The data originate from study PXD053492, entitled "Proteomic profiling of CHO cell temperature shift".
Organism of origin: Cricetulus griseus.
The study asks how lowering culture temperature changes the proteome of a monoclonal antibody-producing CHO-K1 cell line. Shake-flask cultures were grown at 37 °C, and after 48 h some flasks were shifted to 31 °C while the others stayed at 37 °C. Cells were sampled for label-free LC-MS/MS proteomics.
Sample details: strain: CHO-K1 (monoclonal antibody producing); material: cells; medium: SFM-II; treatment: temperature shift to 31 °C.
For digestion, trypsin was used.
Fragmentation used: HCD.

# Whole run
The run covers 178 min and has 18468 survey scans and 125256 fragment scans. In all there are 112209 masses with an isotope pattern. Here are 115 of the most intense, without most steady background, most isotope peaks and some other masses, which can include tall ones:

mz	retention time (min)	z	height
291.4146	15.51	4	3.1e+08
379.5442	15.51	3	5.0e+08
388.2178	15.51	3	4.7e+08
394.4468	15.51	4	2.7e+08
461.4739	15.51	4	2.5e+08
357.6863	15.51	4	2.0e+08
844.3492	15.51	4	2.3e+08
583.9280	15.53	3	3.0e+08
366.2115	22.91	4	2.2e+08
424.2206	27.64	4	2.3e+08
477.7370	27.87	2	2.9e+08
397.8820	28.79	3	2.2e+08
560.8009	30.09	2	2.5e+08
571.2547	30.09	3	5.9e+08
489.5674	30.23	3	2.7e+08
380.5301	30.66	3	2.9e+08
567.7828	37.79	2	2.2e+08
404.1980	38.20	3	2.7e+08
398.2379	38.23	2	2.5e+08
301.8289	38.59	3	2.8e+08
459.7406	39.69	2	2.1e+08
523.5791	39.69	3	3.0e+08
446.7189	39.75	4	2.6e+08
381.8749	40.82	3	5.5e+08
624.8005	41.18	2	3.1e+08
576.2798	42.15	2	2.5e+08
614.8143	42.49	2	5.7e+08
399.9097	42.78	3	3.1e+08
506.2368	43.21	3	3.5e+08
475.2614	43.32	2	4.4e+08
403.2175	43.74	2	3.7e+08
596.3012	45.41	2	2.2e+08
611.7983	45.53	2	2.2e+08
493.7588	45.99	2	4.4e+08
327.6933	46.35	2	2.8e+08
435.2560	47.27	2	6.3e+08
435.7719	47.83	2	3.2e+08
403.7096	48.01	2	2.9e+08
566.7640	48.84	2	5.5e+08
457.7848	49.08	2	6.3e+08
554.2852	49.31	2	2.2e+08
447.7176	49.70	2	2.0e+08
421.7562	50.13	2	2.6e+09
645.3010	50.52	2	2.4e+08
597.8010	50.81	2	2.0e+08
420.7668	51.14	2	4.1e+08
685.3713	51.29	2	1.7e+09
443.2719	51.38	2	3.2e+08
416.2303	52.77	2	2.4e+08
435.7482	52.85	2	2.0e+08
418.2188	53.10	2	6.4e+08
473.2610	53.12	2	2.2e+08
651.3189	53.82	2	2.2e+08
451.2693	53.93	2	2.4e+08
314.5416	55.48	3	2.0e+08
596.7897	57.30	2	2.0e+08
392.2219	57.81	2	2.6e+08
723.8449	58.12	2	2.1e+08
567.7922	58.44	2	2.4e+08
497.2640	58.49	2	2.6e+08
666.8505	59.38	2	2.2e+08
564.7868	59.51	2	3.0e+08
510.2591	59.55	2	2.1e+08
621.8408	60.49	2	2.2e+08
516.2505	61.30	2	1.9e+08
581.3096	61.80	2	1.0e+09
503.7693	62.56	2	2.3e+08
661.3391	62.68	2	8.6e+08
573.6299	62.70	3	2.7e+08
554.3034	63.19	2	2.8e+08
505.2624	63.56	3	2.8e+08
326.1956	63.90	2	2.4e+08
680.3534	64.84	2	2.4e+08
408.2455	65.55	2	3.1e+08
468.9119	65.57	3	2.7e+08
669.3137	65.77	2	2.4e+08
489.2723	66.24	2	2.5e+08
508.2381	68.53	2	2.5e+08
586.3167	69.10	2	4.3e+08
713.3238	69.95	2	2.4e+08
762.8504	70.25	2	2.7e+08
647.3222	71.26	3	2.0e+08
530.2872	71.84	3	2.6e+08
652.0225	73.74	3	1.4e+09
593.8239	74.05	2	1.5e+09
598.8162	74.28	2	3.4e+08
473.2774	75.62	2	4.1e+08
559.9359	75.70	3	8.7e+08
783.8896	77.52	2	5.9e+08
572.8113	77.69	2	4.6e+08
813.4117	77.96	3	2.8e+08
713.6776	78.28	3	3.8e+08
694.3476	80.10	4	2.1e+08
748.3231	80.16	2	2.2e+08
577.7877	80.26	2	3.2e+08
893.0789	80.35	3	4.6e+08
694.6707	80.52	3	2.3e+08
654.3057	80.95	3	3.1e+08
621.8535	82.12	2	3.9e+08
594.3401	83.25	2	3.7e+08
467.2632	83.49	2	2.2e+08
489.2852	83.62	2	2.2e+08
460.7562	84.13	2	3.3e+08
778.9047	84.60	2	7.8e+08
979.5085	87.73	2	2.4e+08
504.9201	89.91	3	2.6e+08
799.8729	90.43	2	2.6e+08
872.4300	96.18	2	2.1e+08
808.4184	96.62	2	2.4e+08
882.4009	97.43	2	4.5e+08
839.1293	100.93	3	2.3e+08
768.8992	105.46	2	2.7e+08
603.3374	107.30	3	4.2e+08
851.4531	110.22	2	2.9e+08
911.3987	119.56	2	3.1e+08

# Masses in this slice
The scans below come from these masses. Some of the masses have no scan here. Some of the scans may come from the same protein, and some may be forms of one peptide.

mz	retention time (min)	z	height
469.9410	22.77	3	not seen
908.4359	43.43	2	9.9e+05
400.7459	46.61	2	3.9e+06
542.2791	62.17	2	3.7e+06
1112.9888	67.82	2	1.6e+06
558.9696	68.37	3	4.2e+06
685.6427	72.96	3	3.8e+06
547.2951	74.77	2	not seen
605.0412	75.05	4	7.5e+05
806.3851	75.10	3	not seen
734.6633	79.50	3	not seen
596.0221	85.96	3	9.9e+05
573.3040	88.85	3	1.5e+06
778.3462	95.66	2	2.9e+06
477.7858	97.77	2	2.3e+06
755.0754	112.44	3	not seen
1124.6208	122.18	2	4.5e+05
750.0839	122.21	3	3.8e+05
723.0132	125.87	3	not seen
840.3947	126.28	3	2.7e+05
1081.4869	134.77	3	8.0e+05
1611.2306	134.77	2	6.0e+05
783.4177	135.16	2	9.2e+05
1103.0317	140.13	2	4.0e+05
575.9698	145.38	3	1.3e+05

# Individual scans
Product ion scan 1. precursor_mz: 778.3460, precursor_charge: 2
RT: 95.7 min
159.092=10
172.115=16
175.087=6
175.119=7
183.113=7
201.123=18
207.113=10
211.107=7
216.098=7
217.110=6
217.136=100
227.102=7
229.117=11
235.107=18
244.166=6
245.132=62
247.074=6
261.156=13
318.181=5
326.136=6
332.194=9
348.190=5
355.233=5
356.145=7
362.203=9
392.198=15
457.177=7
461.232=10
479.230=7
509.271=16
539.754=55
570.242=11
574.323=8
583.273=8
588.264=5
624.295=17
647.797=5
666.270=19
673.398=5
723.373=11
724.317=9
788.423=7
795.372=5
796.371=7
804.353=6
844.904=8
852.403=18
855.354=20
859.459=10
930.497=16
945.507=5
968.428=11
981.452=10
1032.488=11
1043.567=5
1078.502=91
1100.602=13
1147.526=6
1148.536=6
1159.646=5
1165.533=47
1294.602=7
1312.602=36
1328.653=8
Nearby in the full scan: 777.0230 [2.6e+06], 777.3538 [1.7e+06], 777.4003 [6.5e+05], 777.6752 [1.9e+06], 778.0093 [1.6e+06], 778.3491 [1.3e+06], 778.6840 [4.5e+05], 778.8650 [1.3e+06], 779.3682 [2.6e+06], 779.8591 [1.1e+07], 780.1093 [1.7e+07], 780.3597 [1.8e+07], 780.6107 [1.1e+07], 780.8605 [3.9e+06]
Annotated peaks: y6 (724.32); y7 +M (855.35); y8 +I (968.43); b2 +EV (229.12); b5 +MDL (588.26); b2-H2O (211.11); b4-H2O (457.18); a2 (201.12)
Proposed sequence: EVMDLIMAC[Carbamidomethyl]C[Carbamidomethyl]VSK - 0.90
From: Exportin-5 (Xpo5, G3HYU7)
Probable second peptide in the scan: EVDLGLAADVGTLQR, charge 2, m/z 778.91; its peaks: y1 (175.12); y5 (574.32); y6 (673.40); y7 (788.42); y8 (859.46); y9 (930.50); y11 (1100.60)

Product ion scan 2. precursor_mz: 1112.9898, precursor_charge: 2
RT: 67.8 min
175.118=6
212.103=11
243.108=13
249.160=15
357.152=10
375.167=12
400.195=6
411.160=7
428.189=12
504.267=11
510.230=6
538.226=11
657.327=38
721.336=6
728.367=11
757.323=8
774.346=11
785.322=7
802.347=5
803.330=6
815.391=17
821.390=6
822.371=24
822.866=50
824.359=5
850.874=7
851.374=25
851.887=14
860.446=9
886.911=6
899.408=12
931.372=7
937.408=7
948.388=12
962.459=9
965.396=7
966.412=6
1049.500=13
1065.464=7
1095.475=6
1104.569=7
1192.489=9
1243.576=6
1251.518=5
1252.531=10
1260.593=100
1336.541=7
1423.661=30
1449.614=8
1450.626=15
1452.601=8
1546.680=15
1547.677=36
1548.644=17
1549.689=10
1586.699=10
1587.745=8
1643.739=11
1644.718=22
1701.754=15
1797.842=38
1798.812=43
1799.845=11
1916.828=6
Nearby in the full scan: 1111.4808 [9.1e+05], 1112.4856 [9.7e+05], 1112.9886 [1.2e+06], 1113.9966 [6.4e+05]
Annotated peaks: y1 +R (175.12); y5 (657.33); y6 +A (728.37); y7 +S (815.39); y8 +F (962.46); y9 +S (1049.50); y11 +PN (1260.59); y12 +Y (1423.66); y13 +Y (1586.70); y14^2 +N (850.87); y15 +P (1797.84); y15^2 (899.41); b2 +NQ (243.11); b4 +GG (357.15); b5 +A (428.19); b8 +PNY (802.35); b9 +Y (965.40); y11-NH3 (1243.58); b5-NH3 (411.16); b8-NH3 (785.32); b9-NH3 (948.39); a5 (400.20); a8 (774.35); a9 (937.41); int(PN) (212.10); int(PNY) (375.17); int(PNYY) (538.23)
Proposed sequence: NQGGAPNYYPNSFSAPEQQR - 0.90
From: Catalase (Cat, G3GYY6)

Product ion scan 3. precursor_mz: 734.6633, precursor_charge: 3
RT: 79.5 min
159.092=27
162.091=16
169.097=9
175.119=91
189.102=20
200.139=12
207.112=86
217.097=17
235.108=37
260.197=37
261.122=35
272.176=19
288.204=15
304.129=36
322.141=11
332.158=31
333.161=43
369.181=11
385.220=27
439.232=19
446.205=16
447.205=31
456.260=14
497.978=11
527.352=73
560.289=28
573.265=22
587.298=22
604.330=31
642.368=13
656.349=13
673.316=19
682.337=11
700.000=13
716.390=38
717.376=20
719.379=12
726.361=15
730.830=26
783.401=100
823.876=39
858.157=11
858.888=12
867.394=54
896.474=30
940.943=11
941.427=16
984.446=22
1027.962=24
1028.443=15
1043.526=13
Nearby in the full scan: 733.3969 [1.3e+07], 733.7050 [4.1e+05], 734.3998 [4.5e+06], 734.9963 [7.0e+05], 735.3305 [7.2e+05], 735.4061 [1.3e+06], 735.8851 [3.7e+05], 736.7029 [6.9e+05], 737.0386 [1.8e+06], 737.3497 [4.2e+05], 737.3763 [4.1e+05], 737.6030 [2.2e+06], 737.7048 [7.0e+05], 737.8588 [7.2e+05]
Annotated peaks: y2 +IK (260.20); y5 +PAV (527.35); y12^2 (673.32); y13^2 +D (730.83); y14^2 +W (823.88); y15^2 +S (867.39); y17^2 +SF (984.45); y18^2 +S (1027.96); b2 +FS (235.11); b3 +S (322.14); b18^2 (1028.44); y15-NH3^2 (858.89); b2-H2O (217.10); b3-H2O (304.13); a2 (207.11); W immonium (159.09)
Proposed sequence: FSSFSWDNC[Carbamidomethyl]DEGKDPAVIK - 0.99
From: GM2 ganglioside activator protein (Gm2a, A0A8C2QGW8)

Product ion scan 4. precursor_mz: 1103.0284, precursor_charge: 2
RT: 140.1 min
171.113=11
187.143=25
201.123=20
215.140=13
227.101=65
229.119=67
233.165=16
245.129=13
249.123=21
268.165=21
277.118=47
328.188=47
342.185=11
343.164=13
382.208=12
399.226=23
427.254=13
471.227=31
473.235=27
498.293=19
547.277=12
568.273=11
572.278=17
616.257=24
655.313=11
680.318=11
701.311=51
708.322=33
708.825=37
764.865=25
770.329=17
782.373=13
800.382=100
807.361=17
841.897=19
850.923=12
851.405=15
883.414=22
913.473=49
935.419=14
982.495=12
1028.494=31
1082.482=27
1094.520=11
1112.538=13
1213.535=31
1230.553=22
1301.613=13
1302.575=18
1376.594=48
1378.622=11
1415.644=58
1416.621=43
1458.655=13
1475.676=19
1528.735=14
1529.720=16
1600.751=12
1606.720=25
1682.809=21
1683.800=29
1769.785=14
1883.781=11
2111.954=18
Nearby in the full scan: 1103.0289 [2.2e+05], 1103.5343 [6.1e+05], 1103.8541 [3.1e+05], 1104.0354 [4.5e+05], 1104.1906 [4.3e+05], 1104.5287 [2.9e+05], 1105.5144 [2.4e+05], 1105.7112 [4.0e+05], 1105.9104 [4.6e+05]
Annotated peaks: b3 +PML (342.19); b4 +E (471.23); b5 +T (572.28); b6 +E (701.31); b7 +V (800.38); b8 +L (913.47); b9 +D (1028.49); b11 +SD (1230.55); b12 +A (1301.61); b14 +GG (1415.64); b15 +L (1528.74); y2-H2O (227.10); b7-H2O (782.37); b17-H2O (1682.81); prec-NH3^2 (1094.52); int(VLD) (328.19); b17-H2O 13C (1683.80)
Proposed sequence: PMLETEVLDSDAGGLATIFEP - 0.99
From: Exportin-5 (Xpo5, G3HYU7)

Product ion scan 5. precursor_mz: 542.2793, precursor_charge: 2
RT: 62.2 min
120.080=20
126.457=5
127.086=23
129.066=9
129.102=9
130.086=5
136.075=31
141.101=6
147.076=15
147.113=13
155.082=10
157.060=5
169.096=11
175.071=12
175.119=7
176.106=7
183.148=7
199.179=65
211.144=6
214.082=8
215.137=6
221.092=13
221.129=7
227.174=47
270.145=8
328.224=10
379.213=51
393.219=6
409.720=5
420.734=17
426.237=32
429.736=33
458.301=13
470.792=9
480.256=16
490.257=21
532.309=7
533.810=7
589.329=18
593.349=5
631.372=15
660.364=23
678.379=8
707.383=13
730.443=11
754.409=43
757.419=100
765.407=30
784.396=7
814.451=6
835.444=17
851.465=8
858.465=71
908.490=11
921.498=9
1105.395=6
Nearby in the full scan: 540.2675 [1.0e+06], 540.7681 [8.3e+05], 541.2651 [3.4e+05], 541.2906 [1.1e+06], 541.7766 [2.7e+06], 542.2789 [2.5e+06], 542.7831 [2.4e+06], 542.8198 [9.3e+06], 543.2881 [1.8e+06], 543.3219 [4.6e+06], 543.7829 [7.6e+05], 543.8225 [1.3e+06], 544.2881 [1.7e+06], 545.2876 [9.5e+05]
Annotated peaks: y1 +R (175.12); y3 +AF (393.22); y4 +S (480.26); y6 +NL (707.38); y7 +Q (835.44); a2 (221.13); F immonium (120.08)
Proposed sequence: FTQNLSAFR - 0.90
From: Exportin-7 isoform X2 (Xpo7, A0A9J7HD08)
Probable second peptide in the scan: LITPAVVSER, charge 2, m/z 542.82; its peaks: b2 (227.17); b3 (328.22); y5 (589.33); y6 (660.36); y7 (757.42); y8 (858.47)

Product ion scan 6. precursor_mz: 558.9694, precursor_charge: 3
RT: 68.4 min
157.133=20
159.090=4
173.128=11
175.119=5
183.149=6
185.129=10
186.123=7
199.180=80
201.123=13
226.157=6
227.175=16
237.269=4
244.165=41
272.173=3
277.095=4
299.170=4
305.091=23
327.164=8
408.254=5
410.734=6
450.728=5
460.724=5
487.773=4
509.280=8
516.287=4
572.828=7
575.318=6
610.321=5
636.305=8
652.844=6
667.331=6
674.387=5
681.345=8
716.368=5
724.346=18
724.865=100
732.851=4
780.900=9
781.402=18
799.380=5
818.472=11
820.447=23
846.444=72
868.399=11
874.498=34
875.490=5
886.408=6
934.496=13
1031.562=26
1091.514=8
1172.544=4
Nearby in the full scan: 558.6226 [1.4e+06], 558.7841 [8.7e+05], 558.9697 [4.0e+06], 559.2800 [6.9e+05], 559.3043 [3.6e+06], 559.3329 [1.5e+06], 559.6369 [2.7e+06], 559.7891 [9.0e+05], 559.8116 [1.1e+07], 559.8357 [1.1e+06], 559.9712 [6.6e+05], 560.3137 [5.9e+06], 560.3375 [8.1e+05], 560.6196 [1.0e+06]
Annotated peaks: y1 +R (175.12); y5 (636.31); y7 +PL (846.44); y8^2 +K (487.77); y9 +G (1031.56); y9^2 (516.29); y10^2 +I (572.83); y11^2 +C[Carbamidomethyl] (652.84); y12^2 +G (681.35); y13^2 +S (724.87); y14^2 +I (781.40); b2 +LI (227.18); y13-NH3^2 (716.37); a2 (199.18); int(IS-CO) (173.13); int(GK) (186.12); int(IS) (201.12); int(SGC[Carbamidomethyl]) (305.09)
Proposed sequence: LISGC[Carbamidomethyl]IGKPLGEQFR - 0.99
From: Exportin-5 (Xpo5, G3HYU7)

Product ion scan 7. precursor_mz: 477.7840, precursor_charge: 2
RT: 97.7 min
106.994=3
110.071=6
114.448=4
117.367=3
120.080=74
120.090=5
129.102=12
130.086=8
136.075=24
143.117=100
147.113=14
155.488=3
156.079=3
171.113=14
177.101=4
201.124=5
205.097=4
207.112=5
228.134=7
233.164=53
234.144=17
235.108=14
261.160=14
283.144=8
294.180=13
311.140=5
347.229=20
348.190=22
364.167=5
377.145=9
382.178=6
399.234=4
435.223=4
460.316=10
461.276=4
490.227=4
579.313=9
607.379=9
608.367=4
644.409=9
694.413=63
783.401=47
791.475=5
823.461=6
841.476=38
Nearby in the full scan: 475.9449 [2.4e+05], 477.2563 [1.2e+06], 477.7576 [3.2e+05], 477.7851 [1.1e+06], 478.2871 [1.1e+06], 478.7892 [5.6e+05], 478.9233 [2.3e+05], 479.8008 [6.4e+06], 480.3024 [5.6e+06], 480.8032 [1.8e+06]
Annotated peaks: y1 +K (147.11); y2 +S (234.14); y3 +L (347.23); y4 +L (460.32); y5 +F (607.38); y6 +S (694.41); y7 +F (841.48); b2 +IF (261.16); b3 +S (348.19); y1-H2O (129.10); y1-NH3 (130.09); y7-H2O (823.46); a2 (233.16); int(LS) (201.12); int(FS-CO) (207.11); int(FS) (235.11); int(FSF-H2O) (364.17); int(FSF) (382.18); int(SFLL) (461.28); F immonium (120.08)
Proposed sequence: IFSFLLSK - 0.99
From: Exportin-5 (Xpo5, G3HYU7)

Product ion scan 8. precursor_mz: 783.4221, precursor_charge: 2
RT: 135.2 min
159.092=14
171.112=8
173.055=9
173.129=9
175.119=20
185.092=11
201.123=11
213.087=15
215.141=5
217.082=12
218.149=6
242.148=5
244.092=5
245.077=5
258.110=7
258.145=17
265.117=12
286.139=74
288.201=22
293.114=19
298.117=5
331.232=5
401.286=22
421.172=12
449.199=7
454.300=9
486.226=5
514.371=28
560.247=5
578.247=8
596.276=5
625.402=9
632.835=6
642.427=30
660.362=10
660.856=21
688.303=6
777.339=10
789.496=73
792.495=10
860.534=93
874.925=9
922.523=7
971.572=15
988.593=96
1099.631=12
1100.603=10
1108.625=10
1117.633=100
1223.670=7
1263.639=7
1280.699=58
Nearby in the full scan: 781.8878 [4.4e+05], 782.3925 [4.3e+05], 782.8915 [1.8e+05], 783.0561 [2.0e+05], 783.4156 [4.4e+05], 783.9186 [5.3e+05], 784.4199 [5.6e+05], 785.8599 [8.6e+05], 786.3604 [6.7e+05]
Annotated peaks: y1 +R (175.12); y2 +L (288.20); y3 +L (401.29); y4 +L (514.37); y5 +Q (642.43); y6 +F (789.50); y7 +A (860.53); y8 +Q (988.59); y9 +E (1117.63); y10 +Y (1280.70); b2 +DG (173.06); b3 +L (286.14); b4 +Y (449.20); b5 +E (578.25); b7 +QA (777.34); y5-NH3 (625.40); y8-NH3 (971.57); y9-H2O (1099.63); y9-NH3 (1100.60); a3 (258.15); int(GL) (171.11); int(QL) (242.15); int(EQ) (258.11); int(YE-CO) (265.12); int(YE) (293.11); int(YEQ) (421.17)
Proposed sequence: DGLYEQAFQLLLR - 0.90
From: Tumor necrosis factor receptor type 1-associated DEATH domain protein (Tradd, A0A061I729)

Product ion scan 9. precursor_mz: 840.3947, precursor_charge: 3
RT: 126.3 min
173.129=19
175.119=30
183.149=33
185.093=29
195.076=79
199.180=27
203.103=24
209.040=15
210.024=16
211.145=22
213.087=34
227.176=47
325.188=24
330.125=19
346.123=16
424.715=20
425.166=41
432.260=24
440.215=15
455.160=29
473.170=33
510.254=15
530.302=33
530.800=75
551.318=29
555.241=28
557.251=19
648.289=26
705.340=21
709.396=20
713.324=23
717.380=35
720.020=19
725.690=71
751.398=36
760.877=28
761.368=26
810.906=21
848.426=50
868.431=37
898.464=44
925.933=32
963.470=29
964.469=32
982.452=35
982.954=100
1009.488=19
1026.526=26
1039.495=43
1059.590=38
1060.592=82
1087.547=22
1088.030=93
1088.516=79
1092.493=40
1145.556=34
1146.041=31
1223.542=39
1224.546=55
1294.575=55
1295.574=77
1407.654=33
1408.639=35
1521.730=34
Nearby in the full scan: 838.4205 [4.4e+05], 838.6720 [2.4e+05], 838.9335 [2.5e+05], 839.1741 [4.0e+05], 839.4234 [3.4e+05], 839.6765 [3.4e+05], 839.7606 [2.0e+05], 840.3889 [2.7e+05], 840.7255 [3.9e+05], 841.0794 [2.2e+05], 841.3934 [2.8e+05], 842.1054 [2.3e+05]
Annotated peaks: y1 +R (175.12); y3 +KE (432.26); y6 +GLD (717.38); y7 +M (848.43); y7^2 (424.72); y8 +D (963.47); y9 +E (1092.49); y10 +M (1223.54); y11 +A (1294.58); y12 +L (1407.65); y13^2 +L (760.88); y17^2 (982.45); y19^2 +PL (1087.55); b3 +ETD (346.12); b2-H2O (213.09); b4-H2O (425.17); a2 (203.10); int(PLN) (325.19); int(DPLN) (440.22); int(PLNDD) (555.24); y8 13C (964.47); y10 13C (1224.55); y11 13C (1295.57)
Proposed sequence: ETDPLNDDVLLAMEDMGLDKER - 0.90
From: Serine/threonine-protein kinase SIK3 (A0A8C2LEI3)

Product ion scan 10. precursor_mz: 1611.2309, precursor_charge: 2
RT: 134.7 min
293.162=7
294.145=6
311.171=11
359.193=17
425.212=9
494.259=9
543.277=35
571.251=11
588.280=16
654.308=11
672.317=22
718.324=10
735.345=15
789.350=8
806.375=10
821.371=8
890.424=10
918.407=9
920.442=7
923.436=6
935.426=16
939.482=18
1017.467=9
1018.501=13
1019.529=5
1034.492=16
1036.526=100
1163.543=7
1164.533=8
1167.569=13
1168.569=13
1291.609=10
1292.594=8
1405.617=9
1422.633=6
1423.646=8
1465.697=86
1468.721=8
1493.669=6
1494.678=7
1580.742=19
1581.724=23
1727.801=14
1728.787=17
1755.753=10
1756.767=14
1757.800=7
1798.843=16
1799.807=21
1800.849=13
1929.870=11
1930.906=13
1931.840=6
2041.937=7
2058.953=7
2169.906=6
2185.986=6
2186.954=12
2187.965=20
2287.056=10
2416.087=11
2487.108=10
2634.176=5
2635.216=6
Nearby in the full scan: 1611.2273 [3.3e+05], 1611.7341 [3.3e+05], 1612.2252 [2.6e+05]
Annotated peaks: y3 +PDK (359.19); y5 +PS (543.28); y6 +E (672.32); y9 +PGI (939.48); y10 +P (1036.53); y11 +M (1167.57); y14 +PSN (1465.70); y15 +D (1580.74); y16 +F (1727.80); y17 +A (1798.84); y18 +M (1929.87); y20 +EQ (2186.95); b3 +NPV (311.17); b4 +N (425.21); b5 +Y (588.28); b6 +F (735.35); b7 +A (806.38); b8 +E (935.43); b9 +V (1034.49); b10 +E (1163.54); b11 +Q (1291.61); b12 +M (1422.63); b13 +A (1493.67); b15 +FD (1755.75); y6-H2O (654.31); y10-H2O (1018.50); y20-NH3 (2169.91); b3-H2O (293.16); b3-NH3 (294.15); b5-NH3 (571.25); b6-NH3 (718.32); b7-NH3 (789.35); b8-NH3 (918.41); b9-NH3 (1017.47); b12-NH3 (1405.62); int(PPGIE) (494.26); y11 13C (1168.57); b12 13C (1423.65); b13 13C (1494.68); b15 13C (1756.77); y20 13C (2187.97)
Proposed sequence: NPVNYFAEVEQMAFDPSNMPPGIEPSPDK picked at isotope +1 - 0.70; alternatively NPVNYFAEVEQ[Deamidated]MAFDPSNMPPGIEPSPDK - 0.20
The 1 Da shift has two readings: isotope or deamidation.
From: Catalase (Cat, G3GYY6)

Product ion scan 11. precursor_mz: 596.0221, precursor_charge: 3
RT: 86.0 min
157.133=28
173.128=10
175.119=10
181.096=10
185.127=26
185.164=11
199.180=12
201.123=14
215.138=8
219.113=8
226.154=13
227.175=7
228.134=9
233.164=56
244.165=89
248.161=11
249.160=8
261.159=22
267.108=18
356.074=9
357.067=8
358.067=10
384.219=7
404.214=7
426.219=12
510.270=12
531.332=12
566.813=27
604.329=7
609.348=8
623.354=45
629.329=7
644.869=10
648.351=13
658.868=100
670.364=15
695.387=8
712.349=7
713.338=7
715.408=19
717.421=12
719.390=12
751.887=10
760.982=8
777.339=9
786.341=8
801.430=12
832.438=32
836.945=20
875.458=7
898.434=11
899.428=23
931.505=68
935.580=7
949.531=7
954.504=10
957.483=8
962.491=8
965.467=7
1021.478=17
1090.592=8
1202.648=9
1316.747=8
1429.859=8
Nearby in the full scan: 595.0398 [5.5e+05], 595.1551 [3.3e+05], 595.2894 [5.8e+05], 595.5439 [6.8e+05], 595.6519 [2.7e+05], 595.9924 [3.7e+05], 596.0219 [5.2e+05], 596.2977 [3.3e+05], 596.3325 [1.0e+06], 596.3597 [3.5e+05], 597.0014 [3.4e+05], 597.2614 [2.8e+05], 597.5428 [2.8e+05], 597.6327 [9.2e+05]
Annotated peaks: y2 +PK (244.17); b2 +HE (267.11); b7^2 (426.22); b9^2 +PA (510.27); b10^2 +L (566.81); b11^2 +L (623.35); b12 +A (1316.75); b12^2 (658.87); b13^2 +I (715.41); y2-H2O (226.15); b6-NH3 (719.39)
Proposed sequence: HEILSRDPALLAIIPK - 0.99
From: Exportin-5 (Xpo5, G3HYU7)
Probable second peptide in the scan: FIVDLTVQEK, charge 2, m/z 596.33; its peaks: b2 (261.16); y3 (404.21); y5 (604.33); y7 (832.44); y8 (931.51)

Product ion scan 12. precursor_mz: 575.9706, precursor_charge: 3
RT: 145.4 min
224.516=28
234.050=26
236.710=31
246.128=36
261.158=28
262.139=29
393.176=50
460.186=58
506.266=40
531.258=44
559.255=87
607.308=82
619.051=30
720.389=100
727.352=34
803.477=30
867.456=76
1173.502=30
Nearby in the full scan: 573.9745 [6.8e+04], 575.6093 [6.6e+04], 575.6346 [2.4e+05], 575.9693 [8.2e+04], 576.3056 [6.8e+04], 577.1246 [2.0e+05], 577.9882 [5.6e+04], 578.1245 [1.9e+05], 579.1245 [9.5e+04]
Annotated peaks: y2 +DK (262.14); y3 +M (393.18); y4 +I (506.27); y5 +T (607.31); y6 +I (720.39); y7 +F (867.46); b4 (460.19); b5 +V (559.26); b7-H2O (727.35); a2 (246.13); a5 (531.26); int(LF) (261.16)
Proposed sequence: C[Carbamidomethyl]IADVVSLFITIMDK picked at isotope +1 - 0.99
From: Vacuolar protein sorting-associated protein 28 homolog (Vps28, G3HWL5)

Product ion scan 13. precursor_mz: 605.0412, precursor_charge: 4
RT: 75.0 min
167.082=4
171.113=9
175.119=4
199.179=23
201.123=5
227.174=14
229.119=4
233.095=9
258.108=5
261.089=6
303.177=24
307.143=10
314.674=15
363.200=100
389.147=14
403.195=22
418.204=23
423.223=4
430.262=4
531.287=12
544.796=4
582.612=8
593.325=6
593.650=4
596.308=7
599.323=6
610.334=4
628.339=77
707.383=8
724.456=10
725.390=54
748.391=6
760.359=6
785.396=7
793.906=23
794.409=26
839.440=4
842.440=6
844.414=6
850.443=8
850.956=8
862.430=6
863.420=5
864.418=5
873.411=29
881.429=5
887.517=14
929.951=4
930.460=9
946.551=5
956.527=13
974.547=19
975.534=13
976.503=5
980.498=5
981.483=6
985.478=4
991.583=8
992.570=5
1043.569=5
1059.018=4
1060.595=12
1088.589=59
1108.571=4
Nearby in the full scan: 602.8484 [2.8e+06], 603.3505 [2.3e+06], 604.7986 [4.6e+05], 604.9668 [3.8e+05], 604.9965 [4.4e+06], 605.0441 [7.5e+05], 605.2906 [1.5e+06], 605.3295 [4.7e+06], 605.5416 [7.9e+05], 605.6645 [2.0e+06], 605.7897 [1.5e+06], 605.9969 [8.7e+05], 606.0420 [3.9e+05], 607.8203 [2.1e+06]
Annotated peaks: y2 +C[Carbamidomethyl]K (307.14); y12^2 (760.36); y14^2 +PE (873.41); y14^3 (582.61); y15^2 +I (929.95); b2 +AV (171.11); y16-NH3^2 (985.48); b14-H2O^2 (794.41)
Proposed sequence: AVMEQIPEIHKESLDQFDC[Carbamidomethyl]K - 0.90
From: Exportin-5 (Xpo5, G3HYU7)

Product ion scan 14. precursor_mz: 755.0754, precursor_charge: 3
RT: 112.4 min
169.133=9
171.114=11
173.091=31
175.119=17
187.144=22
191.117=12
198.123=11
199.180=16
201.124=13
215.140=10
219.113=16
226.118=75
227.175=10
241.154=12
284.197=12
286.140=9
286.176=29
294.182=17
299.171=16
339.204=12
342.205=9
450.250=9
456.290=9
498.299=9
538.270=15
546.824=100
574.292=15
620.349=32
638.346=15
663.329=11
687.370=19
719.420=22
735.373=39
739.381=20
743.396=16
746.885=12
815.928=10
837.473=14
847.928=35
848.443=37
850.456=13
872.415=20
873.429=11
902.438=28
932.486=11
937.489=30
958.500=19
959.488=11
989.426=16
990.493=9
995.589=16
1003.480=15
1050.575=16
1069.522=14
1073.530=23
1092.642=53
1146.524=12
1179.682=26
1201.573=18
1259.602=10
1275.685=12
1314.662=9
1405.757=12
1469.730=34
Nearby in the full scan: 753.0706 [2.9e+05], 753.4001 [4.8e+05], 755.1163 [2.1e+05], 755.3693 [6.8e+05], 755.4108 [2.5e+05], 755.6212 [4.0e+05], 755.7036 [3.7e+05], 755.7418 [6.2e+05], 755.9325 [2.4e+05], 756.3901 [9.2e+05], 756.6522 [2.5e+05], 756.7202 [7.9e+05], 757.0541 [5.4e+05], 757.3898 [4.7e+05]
Annotated peaks: y2 +FK (294.18); y4 +PM[Oxidation] (538.27); y9 (1146.52); y10 +L (1259.60); y12 +PL (1469.73); y12^2 (735.37); y14^2 +PQ (847.93); b2 +TA (173.09); b3 +I (286.18); b5 +LG (456.29); y14-CH4SO^2 (815.93)
Proposed sequence: TAILGLPQPLLEVNEHPM[Oxidation]FK - 0.90
From: Exportin-5 (Xpo5, G3HYU7)
Probable second peptide in the scan: MQAQAMAEGAPQLSMVGLFQR, charge 3, m/z 755.37; its peaks: y1 (175.12); y5 (620.35); y6 (719.42); y7 (850.46); y8 (937.49); y9 (1050.58); y11 (1275.69)

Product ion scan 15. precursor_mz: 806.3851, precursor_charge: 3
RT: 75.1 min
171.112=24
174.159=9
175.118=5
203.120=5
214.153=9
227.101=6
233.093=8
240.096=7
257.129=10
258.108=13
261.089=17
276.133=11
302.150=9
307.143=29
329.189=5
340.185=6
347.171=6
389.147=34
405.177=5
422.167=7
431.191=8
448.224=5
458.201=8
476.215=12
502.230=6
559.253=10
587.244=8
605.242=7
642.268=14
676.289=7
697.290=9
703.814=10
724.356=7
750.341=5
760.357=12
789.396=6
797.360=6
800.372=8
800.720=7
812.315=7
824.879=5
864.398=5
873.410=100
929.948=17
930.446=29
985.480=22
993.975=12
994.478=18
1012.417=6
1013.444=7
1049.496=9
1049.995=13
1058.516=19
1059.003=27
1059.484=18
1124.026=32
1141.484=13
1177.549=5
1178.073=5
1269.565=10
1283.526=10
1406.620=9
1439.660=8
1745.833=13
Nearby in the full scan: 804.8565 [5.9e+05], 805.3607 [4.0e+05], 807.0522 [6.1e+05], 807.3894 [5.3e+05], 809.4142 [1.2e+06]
Same neutral mass as scan 13, in a different charge state and at about the same time. Shared peaks include scan 13's b2, y2, y12^2, y14^2 and y15^2.
Annotated peaks: y2 +C[Carbamidomethyl]K (307.14); y3 +D (422.17); y5 +QF (697.29); y6 +D (812.32); y8 +SL (1012.42); y9 +E (1141.48); y10 +K (1269.57); y11 +H (1406.62); y11^2 (703.81); y12^2 +I (760.36); y13^2 +E (824.88); y14 +P (1745.83); y14^2 (873.41); y15^2 +I (929.95); y16^2 +Q (993.98); y17^2 +E (1058.52); y18^2 +M (1124.03); b2 +AV (171.11); b3 +M (302.15); b4 +E (431.19); b5 +Q (559.25); y14-H2O^2 (864.40); y16-NH3^2 (985.48); y17-H2O^2 (1049.50); y17-NH3^2 (1050.00); b9-NH3 (994.48); prec-H2O^3 (800.37); prec-NH3^3 (800.72); int(PE) (227.10); int(ME-CO) (233.09); int(EQ-H2O) (240.10); int(EQ) (258.11); int(ME) (261.09); int(QF) (276.13); int(IPE) (340.19); int(MEQ) (389.15); int(MEQI) (502.23); y15^2 13C (930.45)
Proposed sequence: AVMEQIPEIHKESLDQFDC[Carbamidomethyl]K - 0.99
From: Exportin-5 (Xpo5, G3HYU7)

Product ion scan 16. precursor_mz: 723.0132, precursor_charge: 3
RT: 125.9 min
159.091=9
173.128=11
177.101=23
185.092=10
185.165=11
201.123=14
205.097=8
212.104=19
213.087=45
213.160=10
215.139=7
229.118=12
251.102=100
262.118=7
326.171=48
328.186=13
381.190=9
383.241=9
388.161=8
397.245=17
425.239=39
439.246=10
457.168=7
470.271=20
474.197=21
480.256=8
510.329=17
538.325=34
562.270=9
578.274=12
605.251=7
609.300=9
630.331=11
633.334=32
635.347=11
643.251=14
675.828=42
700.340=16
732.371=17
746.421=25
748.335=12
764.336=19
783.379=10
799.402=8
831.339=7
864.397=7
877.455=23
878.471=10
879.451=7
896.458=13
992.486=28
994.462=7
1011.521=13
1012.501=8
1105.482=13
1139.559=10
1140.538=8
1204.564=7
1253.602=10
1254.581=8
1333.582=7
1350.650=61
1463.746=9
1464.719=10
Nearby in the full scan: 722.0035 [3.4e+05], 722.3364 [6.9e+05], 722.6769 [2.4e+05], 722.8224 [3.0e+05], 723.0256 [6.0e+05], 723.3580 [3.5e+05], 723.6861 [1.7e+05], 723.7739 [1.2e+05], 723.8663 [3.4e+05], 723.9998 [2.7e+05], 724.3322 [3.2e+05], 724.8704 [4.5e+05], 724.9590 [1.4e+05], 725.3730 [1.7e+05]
Annotated peaks: nothing assigned
Proposed sequence: unassigned

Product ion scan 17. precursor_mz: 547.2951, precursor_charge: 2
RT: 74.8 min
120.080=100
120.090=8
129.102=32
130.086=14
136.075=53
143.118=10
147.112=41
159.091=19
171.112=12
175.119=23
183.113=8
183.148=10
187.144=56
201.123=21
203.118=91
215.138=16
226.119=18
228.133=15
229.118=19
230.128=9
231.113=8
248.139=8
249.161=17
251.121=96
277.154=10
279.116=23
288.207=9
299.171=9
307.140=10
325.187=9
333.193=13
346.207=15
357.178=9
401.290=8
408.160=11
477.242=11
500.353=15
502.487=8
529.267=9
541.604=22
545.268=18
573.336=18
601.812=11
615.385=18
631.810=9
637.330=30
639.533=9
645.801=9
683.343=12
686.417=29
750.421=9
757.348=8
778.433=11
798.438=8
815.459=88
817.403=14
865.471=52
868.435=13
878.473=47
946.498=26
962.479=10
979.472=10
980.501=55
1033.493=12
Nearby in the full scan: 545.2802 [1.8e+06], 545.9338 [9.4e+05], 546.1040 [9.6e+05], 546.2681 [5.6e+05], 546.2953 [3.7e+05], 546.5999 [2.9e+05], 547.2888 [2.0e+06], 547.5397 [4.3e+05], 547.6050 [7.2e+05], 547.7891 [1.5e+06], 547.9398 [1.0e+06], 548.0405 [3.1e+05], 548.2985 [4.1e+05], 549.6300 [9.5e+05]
Annotated peaks: y1 +R (175.12); y2 +I (288.21); y3 +I (401.29); y4 +V (500.35); y5 +D (615.39); y6 +Y (778.43); y7 +S (865.47); y8 +D (980.50); b2 +ID (229.12); y8-H2O (962.48); a2 (201.12); Y immonium (136.08)
Proposed sequence: IDSYDVIIR - 0.99
From: Type 2 lactosamine alpha-2,3-sialyltransferase (St3gal6, A0A9J7JP86)
Probable second peptide in the scan: FMELNLAQK, charge 2, m/z 547.29; its peaks: y1 (147.11); b2 (279.12); y3 (346.21); b3 (408.16); y5 (573.34); y6 (686.42); y7 (815.46); y8 (946.50)

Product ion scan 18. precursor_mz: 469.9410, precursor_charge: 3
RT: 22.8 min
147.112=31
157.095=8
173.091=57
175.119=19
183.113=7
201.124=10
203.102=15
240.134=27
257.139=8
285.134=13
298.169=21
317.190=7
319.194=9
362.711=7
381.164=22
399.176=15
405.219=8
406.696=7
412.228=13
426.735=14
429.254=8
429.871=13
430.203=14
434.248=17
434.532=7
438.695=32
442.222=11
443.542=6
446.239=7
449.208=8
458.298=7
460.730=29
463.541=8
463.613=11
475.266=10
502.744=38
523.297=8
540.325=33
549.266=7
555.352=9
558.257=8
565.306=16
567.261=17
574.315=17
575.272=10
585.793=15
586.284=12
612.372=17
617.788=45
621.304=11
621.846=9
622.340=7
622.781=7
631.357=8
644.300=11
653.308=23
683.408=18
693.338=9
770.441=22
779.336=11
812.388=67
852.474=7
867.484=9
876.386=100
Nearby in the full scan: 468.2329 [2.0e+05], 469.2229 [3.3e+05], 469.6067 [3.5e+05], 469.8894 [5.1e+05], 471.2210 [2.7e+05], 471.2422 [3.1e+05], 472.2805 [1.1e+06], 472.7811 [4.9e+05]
Annotated peaks: y1 +K (147.11); y4 +PTL (458.30); y5 +P (555.35); y6 +G (612.37); y7 +A (683.41); y8 +S (770.44); y9 +P (867.48); y9^2 (434.25); b4 (412.23); b5 +K (540.33); b6^2 +P (319.19); b7^2 +S (362.71); b9 +AG (852.47); b9^2 (426.74); b10^2 +P (475.27); b12^2 +PT (574.32); b5-NH3 (523.30); b12-H2O^2 (565.31); b13-H2O^2 (621.85); b13-NH3^2 (622.34); prec-H2O^3 (463.61)
Proposed sequence: RPASKPSAGPPTLK picked at isotope +1 - 0.99
From: DNA repair protein XRCC1 (XRCC1, O54935)

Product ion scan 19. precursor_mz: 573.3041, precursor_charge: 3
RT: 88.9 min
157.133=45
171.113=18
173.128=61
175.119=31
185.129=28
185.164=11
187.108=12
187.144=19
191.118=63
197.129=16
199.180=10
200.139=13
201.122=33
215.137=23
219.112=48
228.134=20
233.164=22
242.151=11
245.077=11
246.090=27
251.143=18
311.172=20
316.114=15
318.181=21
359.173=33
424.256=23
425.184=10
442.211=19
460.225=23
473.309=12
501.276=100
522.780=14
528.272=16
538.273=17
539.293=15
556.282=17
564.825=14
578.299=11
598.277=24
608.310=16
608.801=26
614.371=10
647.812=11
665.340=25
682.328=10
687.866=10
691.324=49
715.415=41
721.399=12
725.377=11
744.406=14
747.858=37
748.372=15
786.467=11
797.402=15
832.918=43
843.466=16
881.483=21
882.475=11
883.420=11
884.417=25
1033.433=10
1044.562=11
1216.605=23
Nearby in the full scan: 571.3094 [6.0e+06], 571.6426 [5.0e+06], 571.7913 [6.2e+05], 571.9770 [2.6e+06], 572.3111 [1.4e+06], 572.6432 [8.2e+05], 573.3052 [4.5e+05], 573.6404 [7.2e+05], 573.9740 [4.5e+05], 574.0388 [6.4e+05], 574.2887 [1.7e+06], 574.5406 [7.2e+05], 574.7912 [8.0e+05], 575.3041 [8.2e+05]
Annotated peaks: y1 +R (175.12); y4 +PTQ (501.28); y4^2 (251.14); y5 +L (614.37); y6 +T (715.42); y7 +Q (843.47); b2 +LA (185.13); b5 +EDV (528.27); a2 (157.13); int(AED) (316.11)
Proposed sequence: LAEDVVTFQTLPTQR - 0.99
From: Exportin-5 (Xpo5, G3HYU7)

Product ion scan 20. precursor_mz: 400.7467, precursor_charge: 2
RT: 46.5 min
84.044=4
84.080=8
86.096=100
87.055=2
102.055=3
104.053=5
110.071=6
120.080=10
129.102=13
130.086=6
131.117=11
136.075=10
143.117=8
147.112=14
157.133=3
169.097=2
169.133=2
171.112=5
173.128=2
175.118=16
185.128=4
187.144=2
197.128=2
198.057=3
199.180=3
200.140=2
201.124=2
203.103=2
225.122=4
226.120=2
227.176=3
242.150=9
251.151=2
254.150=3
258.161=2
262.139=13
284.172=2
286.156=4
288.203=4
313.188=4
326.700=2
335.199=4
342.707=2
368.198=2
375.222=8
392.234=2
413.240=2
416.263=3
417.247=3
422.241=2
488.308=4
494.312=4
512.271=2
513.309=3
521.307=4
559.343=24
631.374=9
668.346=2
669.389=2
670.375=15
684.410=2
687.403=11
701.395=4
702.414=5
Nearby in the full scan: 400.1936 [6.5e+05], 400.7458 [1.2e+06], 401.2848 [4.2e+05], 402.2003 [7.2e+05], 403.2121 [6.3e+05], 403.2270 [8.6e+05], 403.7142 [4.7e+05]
Annotated peaks: y1 +K (147.11); y2 +D (262.14); y3 +L (375.22); y4 +L (488.31); y5 +A (559.34); y6 +Q (687.40); b2 +IQ (242.15); b3 +A (313.19); y1-H2O (129.10); y1-NH3 (130.09); y6-H2O (669.39); y6-NH3 (670.38); y6-H2O^2 (335.20); b2-NH3 (225.12); prec-NH3^2 (392.23); int(AL-CO) (157.13); int(AL) (185.13); int(LL-CO) (199.18); int(LL) (227.18); int(ALLD) (413.24); Q-NH3 immonium (84.04); K-NH3 immonium (84.08); L/I immonium (86.10)
Proposed sequence: IQALLDK - 0.98
From: Catalase (Cat, G3GYY6)

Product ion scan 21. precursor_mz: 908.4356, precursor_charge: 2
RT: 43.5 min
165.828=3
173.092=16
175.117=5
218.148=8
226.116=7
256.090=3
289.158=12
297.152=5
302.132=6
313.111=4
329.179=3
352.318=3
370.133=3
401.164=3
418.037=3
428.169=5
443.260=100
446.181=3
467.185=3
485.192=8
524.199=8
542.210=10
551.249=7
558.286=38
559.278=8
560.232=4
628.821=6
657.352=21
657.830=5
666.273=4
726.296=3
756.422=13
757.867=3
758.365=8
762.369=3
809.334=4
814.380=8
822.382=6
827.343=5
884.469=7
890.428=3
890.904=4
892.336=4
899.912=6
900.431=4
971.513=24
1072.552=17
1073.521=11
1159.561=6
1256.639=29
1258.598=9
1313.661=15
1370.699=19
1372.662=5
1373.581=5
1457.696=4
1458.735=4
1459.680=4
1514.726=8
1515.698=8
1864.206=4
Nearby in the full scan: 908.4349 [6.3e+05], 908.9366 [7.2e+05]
Annotated peaks: y2 +AK (218.15); y4 +PQ (443.26); y5 +D (558.29); y6 +V (657.35); y7 +V (756.42); y8 +Q (884.47); y9 +S (971.51); y10 +T (1072.55); y12 +PS (1256.64); y12^2 (628.82); y13 +G (1313.66); y14 +G (1370.70); y15 +S (1457.70); y16 +G (1514.73); y16^2 (757.87); y17^2 +E (822.38); b2 +TA (173.09); b3 +E (302.13); b5 +GS (446.18); b7 +GG (560.23); b14 (1258.60); b15 +D (1373.58); y3-NH3 (329.18); b5-H2O (428.17); b6-H2O (485.19); b7-H2O (542.21); b9-H2O (726.30); b10-H2O (827.34); prec-NH3^2 (899.91); int(PQ) (226.12); int(PQA) (297.15)
Proposed sequence: TAEGSGGPSTSQVVDPQAK - 0.99
From: General transcription and DNA repair factor IIH helicase/translocase subunit XPB (I79_011220, G3HKJ3)

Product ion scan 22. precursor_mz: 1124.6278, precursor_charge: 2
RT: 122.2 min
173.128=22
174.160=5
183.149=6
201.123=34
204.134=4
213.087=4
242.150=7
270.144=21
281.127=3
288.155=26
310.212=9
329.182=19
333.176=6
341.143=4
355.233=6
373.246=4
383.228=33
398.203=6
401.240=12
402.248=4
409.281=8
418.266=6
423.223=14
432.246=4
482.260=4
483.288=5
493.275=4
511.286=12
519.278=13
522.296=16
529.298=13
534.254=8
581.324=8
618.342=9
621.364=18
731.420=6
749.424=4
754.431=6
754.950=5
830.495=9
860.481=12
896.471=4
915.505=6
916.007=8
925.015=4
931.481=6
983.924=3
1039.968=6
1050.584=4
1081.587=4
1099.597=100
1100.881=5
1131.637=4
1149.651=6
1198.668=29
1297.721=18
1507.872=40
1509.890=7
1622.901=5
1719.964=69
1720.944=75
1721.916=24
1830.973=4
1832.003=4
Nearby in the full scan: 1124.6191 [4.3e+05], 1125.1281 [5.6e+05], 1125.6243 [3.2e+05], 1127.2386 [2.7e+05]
Annotated peaks: y2 +GK (204.13); y3 +E (333.18); y4 +V (432.25); y5 +S (519.28); y6 +V (618.34); y8 +VI (830.50); y11 +PGD (1099.60); y12 +V (1198.67); y15 +PIV (1507.87); y16 +D (1622.90); y17 +P (1719.96); y17^2 (860.48); b2 +SL (201.12); b3 +S (288.16); b4 +L (401.24); b5 +Q (529.30); b10 (1050.58); b11 +V (1149.65); y11-H2O (1081.59); y18-NH3 (1830.97); y18-H2O^2 (915.51); b3-H2O (270.14); b4-H2O (383.23); b5-H2O (511.29); b11-H2O (1131.64); a2 (173.13); a4 (373.25); int(PD) (213.09); int(LQ) (242.15); int(PIV) (310.21); int(SLQ) (329.18); int(QPD) (341.14); int(PIVV) (409.28); int(PDPI) (423.22); int(PGDVI) (482.26); int(PDPIV) (522.30); int(PDPIVV) (621.36); y18-H2O^2 13C (916.01)
Proposed sequence: SLSLQPDPIVVPGDVIVSVEGK - 0.99
From: GM2 ganglioside activator protein (Gm2a, A0A8C2QGW8)

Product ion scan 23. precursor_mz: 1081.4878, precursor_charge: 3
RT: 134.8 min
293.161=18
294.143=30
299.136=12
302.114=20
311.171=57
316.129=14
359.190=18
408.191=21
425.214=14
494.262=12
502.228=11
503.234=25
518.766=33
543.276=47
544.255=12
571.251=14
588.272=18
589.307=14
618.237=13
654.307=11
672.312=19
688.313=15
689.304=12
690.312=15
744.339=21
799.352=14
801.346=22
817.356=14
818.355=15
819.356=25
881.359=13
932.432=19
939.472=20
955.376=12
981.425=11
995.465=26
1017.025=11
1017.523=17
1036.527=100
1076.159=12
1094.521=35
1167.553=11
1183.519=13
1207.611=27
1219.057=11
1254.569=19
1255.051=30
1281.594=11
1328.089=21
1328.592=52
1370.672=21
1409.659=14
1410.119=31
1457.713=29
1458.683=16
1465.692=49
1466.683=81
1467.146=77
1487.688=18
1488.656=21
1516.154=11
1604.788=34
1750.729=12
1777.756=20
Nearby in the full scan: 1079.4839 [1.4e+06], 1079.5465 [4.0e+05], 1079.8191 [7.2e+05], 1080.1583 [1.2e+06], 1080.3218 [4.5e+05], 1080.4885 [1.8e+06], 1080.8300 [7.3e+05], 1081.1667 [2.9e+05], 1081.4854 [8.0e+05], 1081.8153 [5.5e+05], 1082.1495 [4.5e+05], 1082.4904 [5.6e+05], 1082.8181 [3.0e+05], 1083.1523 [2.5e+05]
Annotated peaks: y3 +PDK (359.19); y5 +PS (543.28); y6 +E (672.31); y9 +PGI (939.47); y10 +P (1036.53); y10^2 (518.77); y11 +M (1167.55); y12 +N (1281.59); y14 +PS (1465.69); y22^2 (1219.06); y23^2 +A (1254.57); y24^2 +F (1328.09); y27^2 +VNY (1516.15); b3 +NPV (311.17); b4 +N (425.21); b5 +Y (588.27); b15 (1777.76); y6-H2O (654.31); b3-H2O (293.16); b3-NH3 (294.14); b4-NH3 (408.19); b5-NH3 (571.25); int(PSN) (299.14); int(PPGIE) (494.26); y24^2 13C (1328.59); y14 13C (1466.68)
Proposed sequence: NPVNYFAEVEQMAFDPSNMPPGIEPSPDK and a sodium ion in place of a proton (+21.982 Da), position not fixed by the fragments - 0.90
From: Catalase (Cat, G3GYY6)

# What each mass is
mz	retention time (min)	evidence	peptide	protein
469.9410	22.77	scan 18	RPASKPSAGPPTLK picked at isotope +1	XRCC1
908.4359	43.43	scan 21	TAEGSGGPSTSQVVDPQAK	General transcription and DNA repair factor IIH helicase/translocase subunit XPB (G3HKJ3)
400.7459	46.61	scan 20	IQALLDK	Cat
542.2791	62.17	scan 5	FTQNLSAFR	Xpo7
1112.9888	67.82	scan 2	NQGGAPNYYPNSFSAPEQQR	Cat
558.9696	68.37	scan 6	LISGC[Carbamidomethyl]IGKPLGEQFR	Xpo5
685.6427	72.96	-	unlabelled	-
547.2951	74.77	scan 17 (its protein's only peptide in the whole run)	IDSYDVIIR	St3gal6 (rests on one peptide)
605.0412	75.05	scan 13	AVMEQIPEIHKESLDQFDC[Carbamidomethyl]K	Xpo5
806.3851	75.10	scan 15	AVMEQIPEIHKESLDQFDC[Carbamidomethyl]K	Xpo5
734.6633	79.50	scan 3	FSSFSWDNC[Carbamidomethyl]DEGKDPAVIK	Gm2a
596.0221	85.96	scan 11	HEILSRDPALLAIIPK	Xpo5
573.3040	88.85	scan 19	LAEDVVTFQTLPTQR	Xpo5
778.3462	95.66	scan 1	EVMDLIMAC[Carbamidomethyl]C[Carbamidomethyl]VSK	Xpo5
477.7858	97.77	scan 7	IFSFLLSK	Xpo5
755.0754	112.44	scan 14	TAILGLPQPLLEVNEHPM[Oxidation]FK	Xpo5
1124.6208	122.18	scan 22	SLSLQPDPIVVPGDVIVSVEGK	Gm2a
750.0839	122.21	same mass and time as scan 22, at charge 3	SLSLQPDPIVVPGDVIVSVEGK	Gm2a
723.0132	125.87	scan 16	unlabelled	-
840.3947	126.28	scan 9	ETDPLNDDVLLAMEDMGLDKER	Serine/threonine-protein kinase SIK3 (A0A8C2LEI3)
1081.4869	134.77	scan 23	NPVNYFAEVEQMAFDPSNMPPGIEPSPDK and a sodium ion in place of a proton (+21.982 Da), position not fixed by the fragments	Cat
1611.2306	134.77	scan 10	NPVNYFAEVEQMAFDPSNMPPGIEPSPDK picked at isotope +1 (uncertain)	Cat
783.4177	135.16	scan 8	DGLYEQAFQLLLR	Tradd
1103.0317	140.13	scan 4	PMLETEVLDSDAGGLATIFEP	Xpo5
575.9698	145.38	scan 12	C[Carbamidomethyl]IADVVSLFITIMDK picked at isotope +1	Vps28

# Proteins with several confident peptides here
- Scans 1, 4, 6, 7, 11, 13, 14, 15 and 19: 8 peptides of Exportin-5 (Xpo5, G3HYU7). These scans cover residues 160-174, 189-196, 381-396, 811-830, 968-980, 1113-1132, 1153-1167 and 1184-1204 of its 1204 residues.
- Scans 2, 10, 20 and 23: 3 peptides of Catalase (Cat, G3GYY6). These scans cover residues 349-377, 425-444 and 521-527 of its 555 residues.
- Scans 3 and 22: 2 peptides of GM2 ganglioside activator protein (Gm2a, A0A8C2QGW8). These scans cover residues 31-71 of its 193 residues.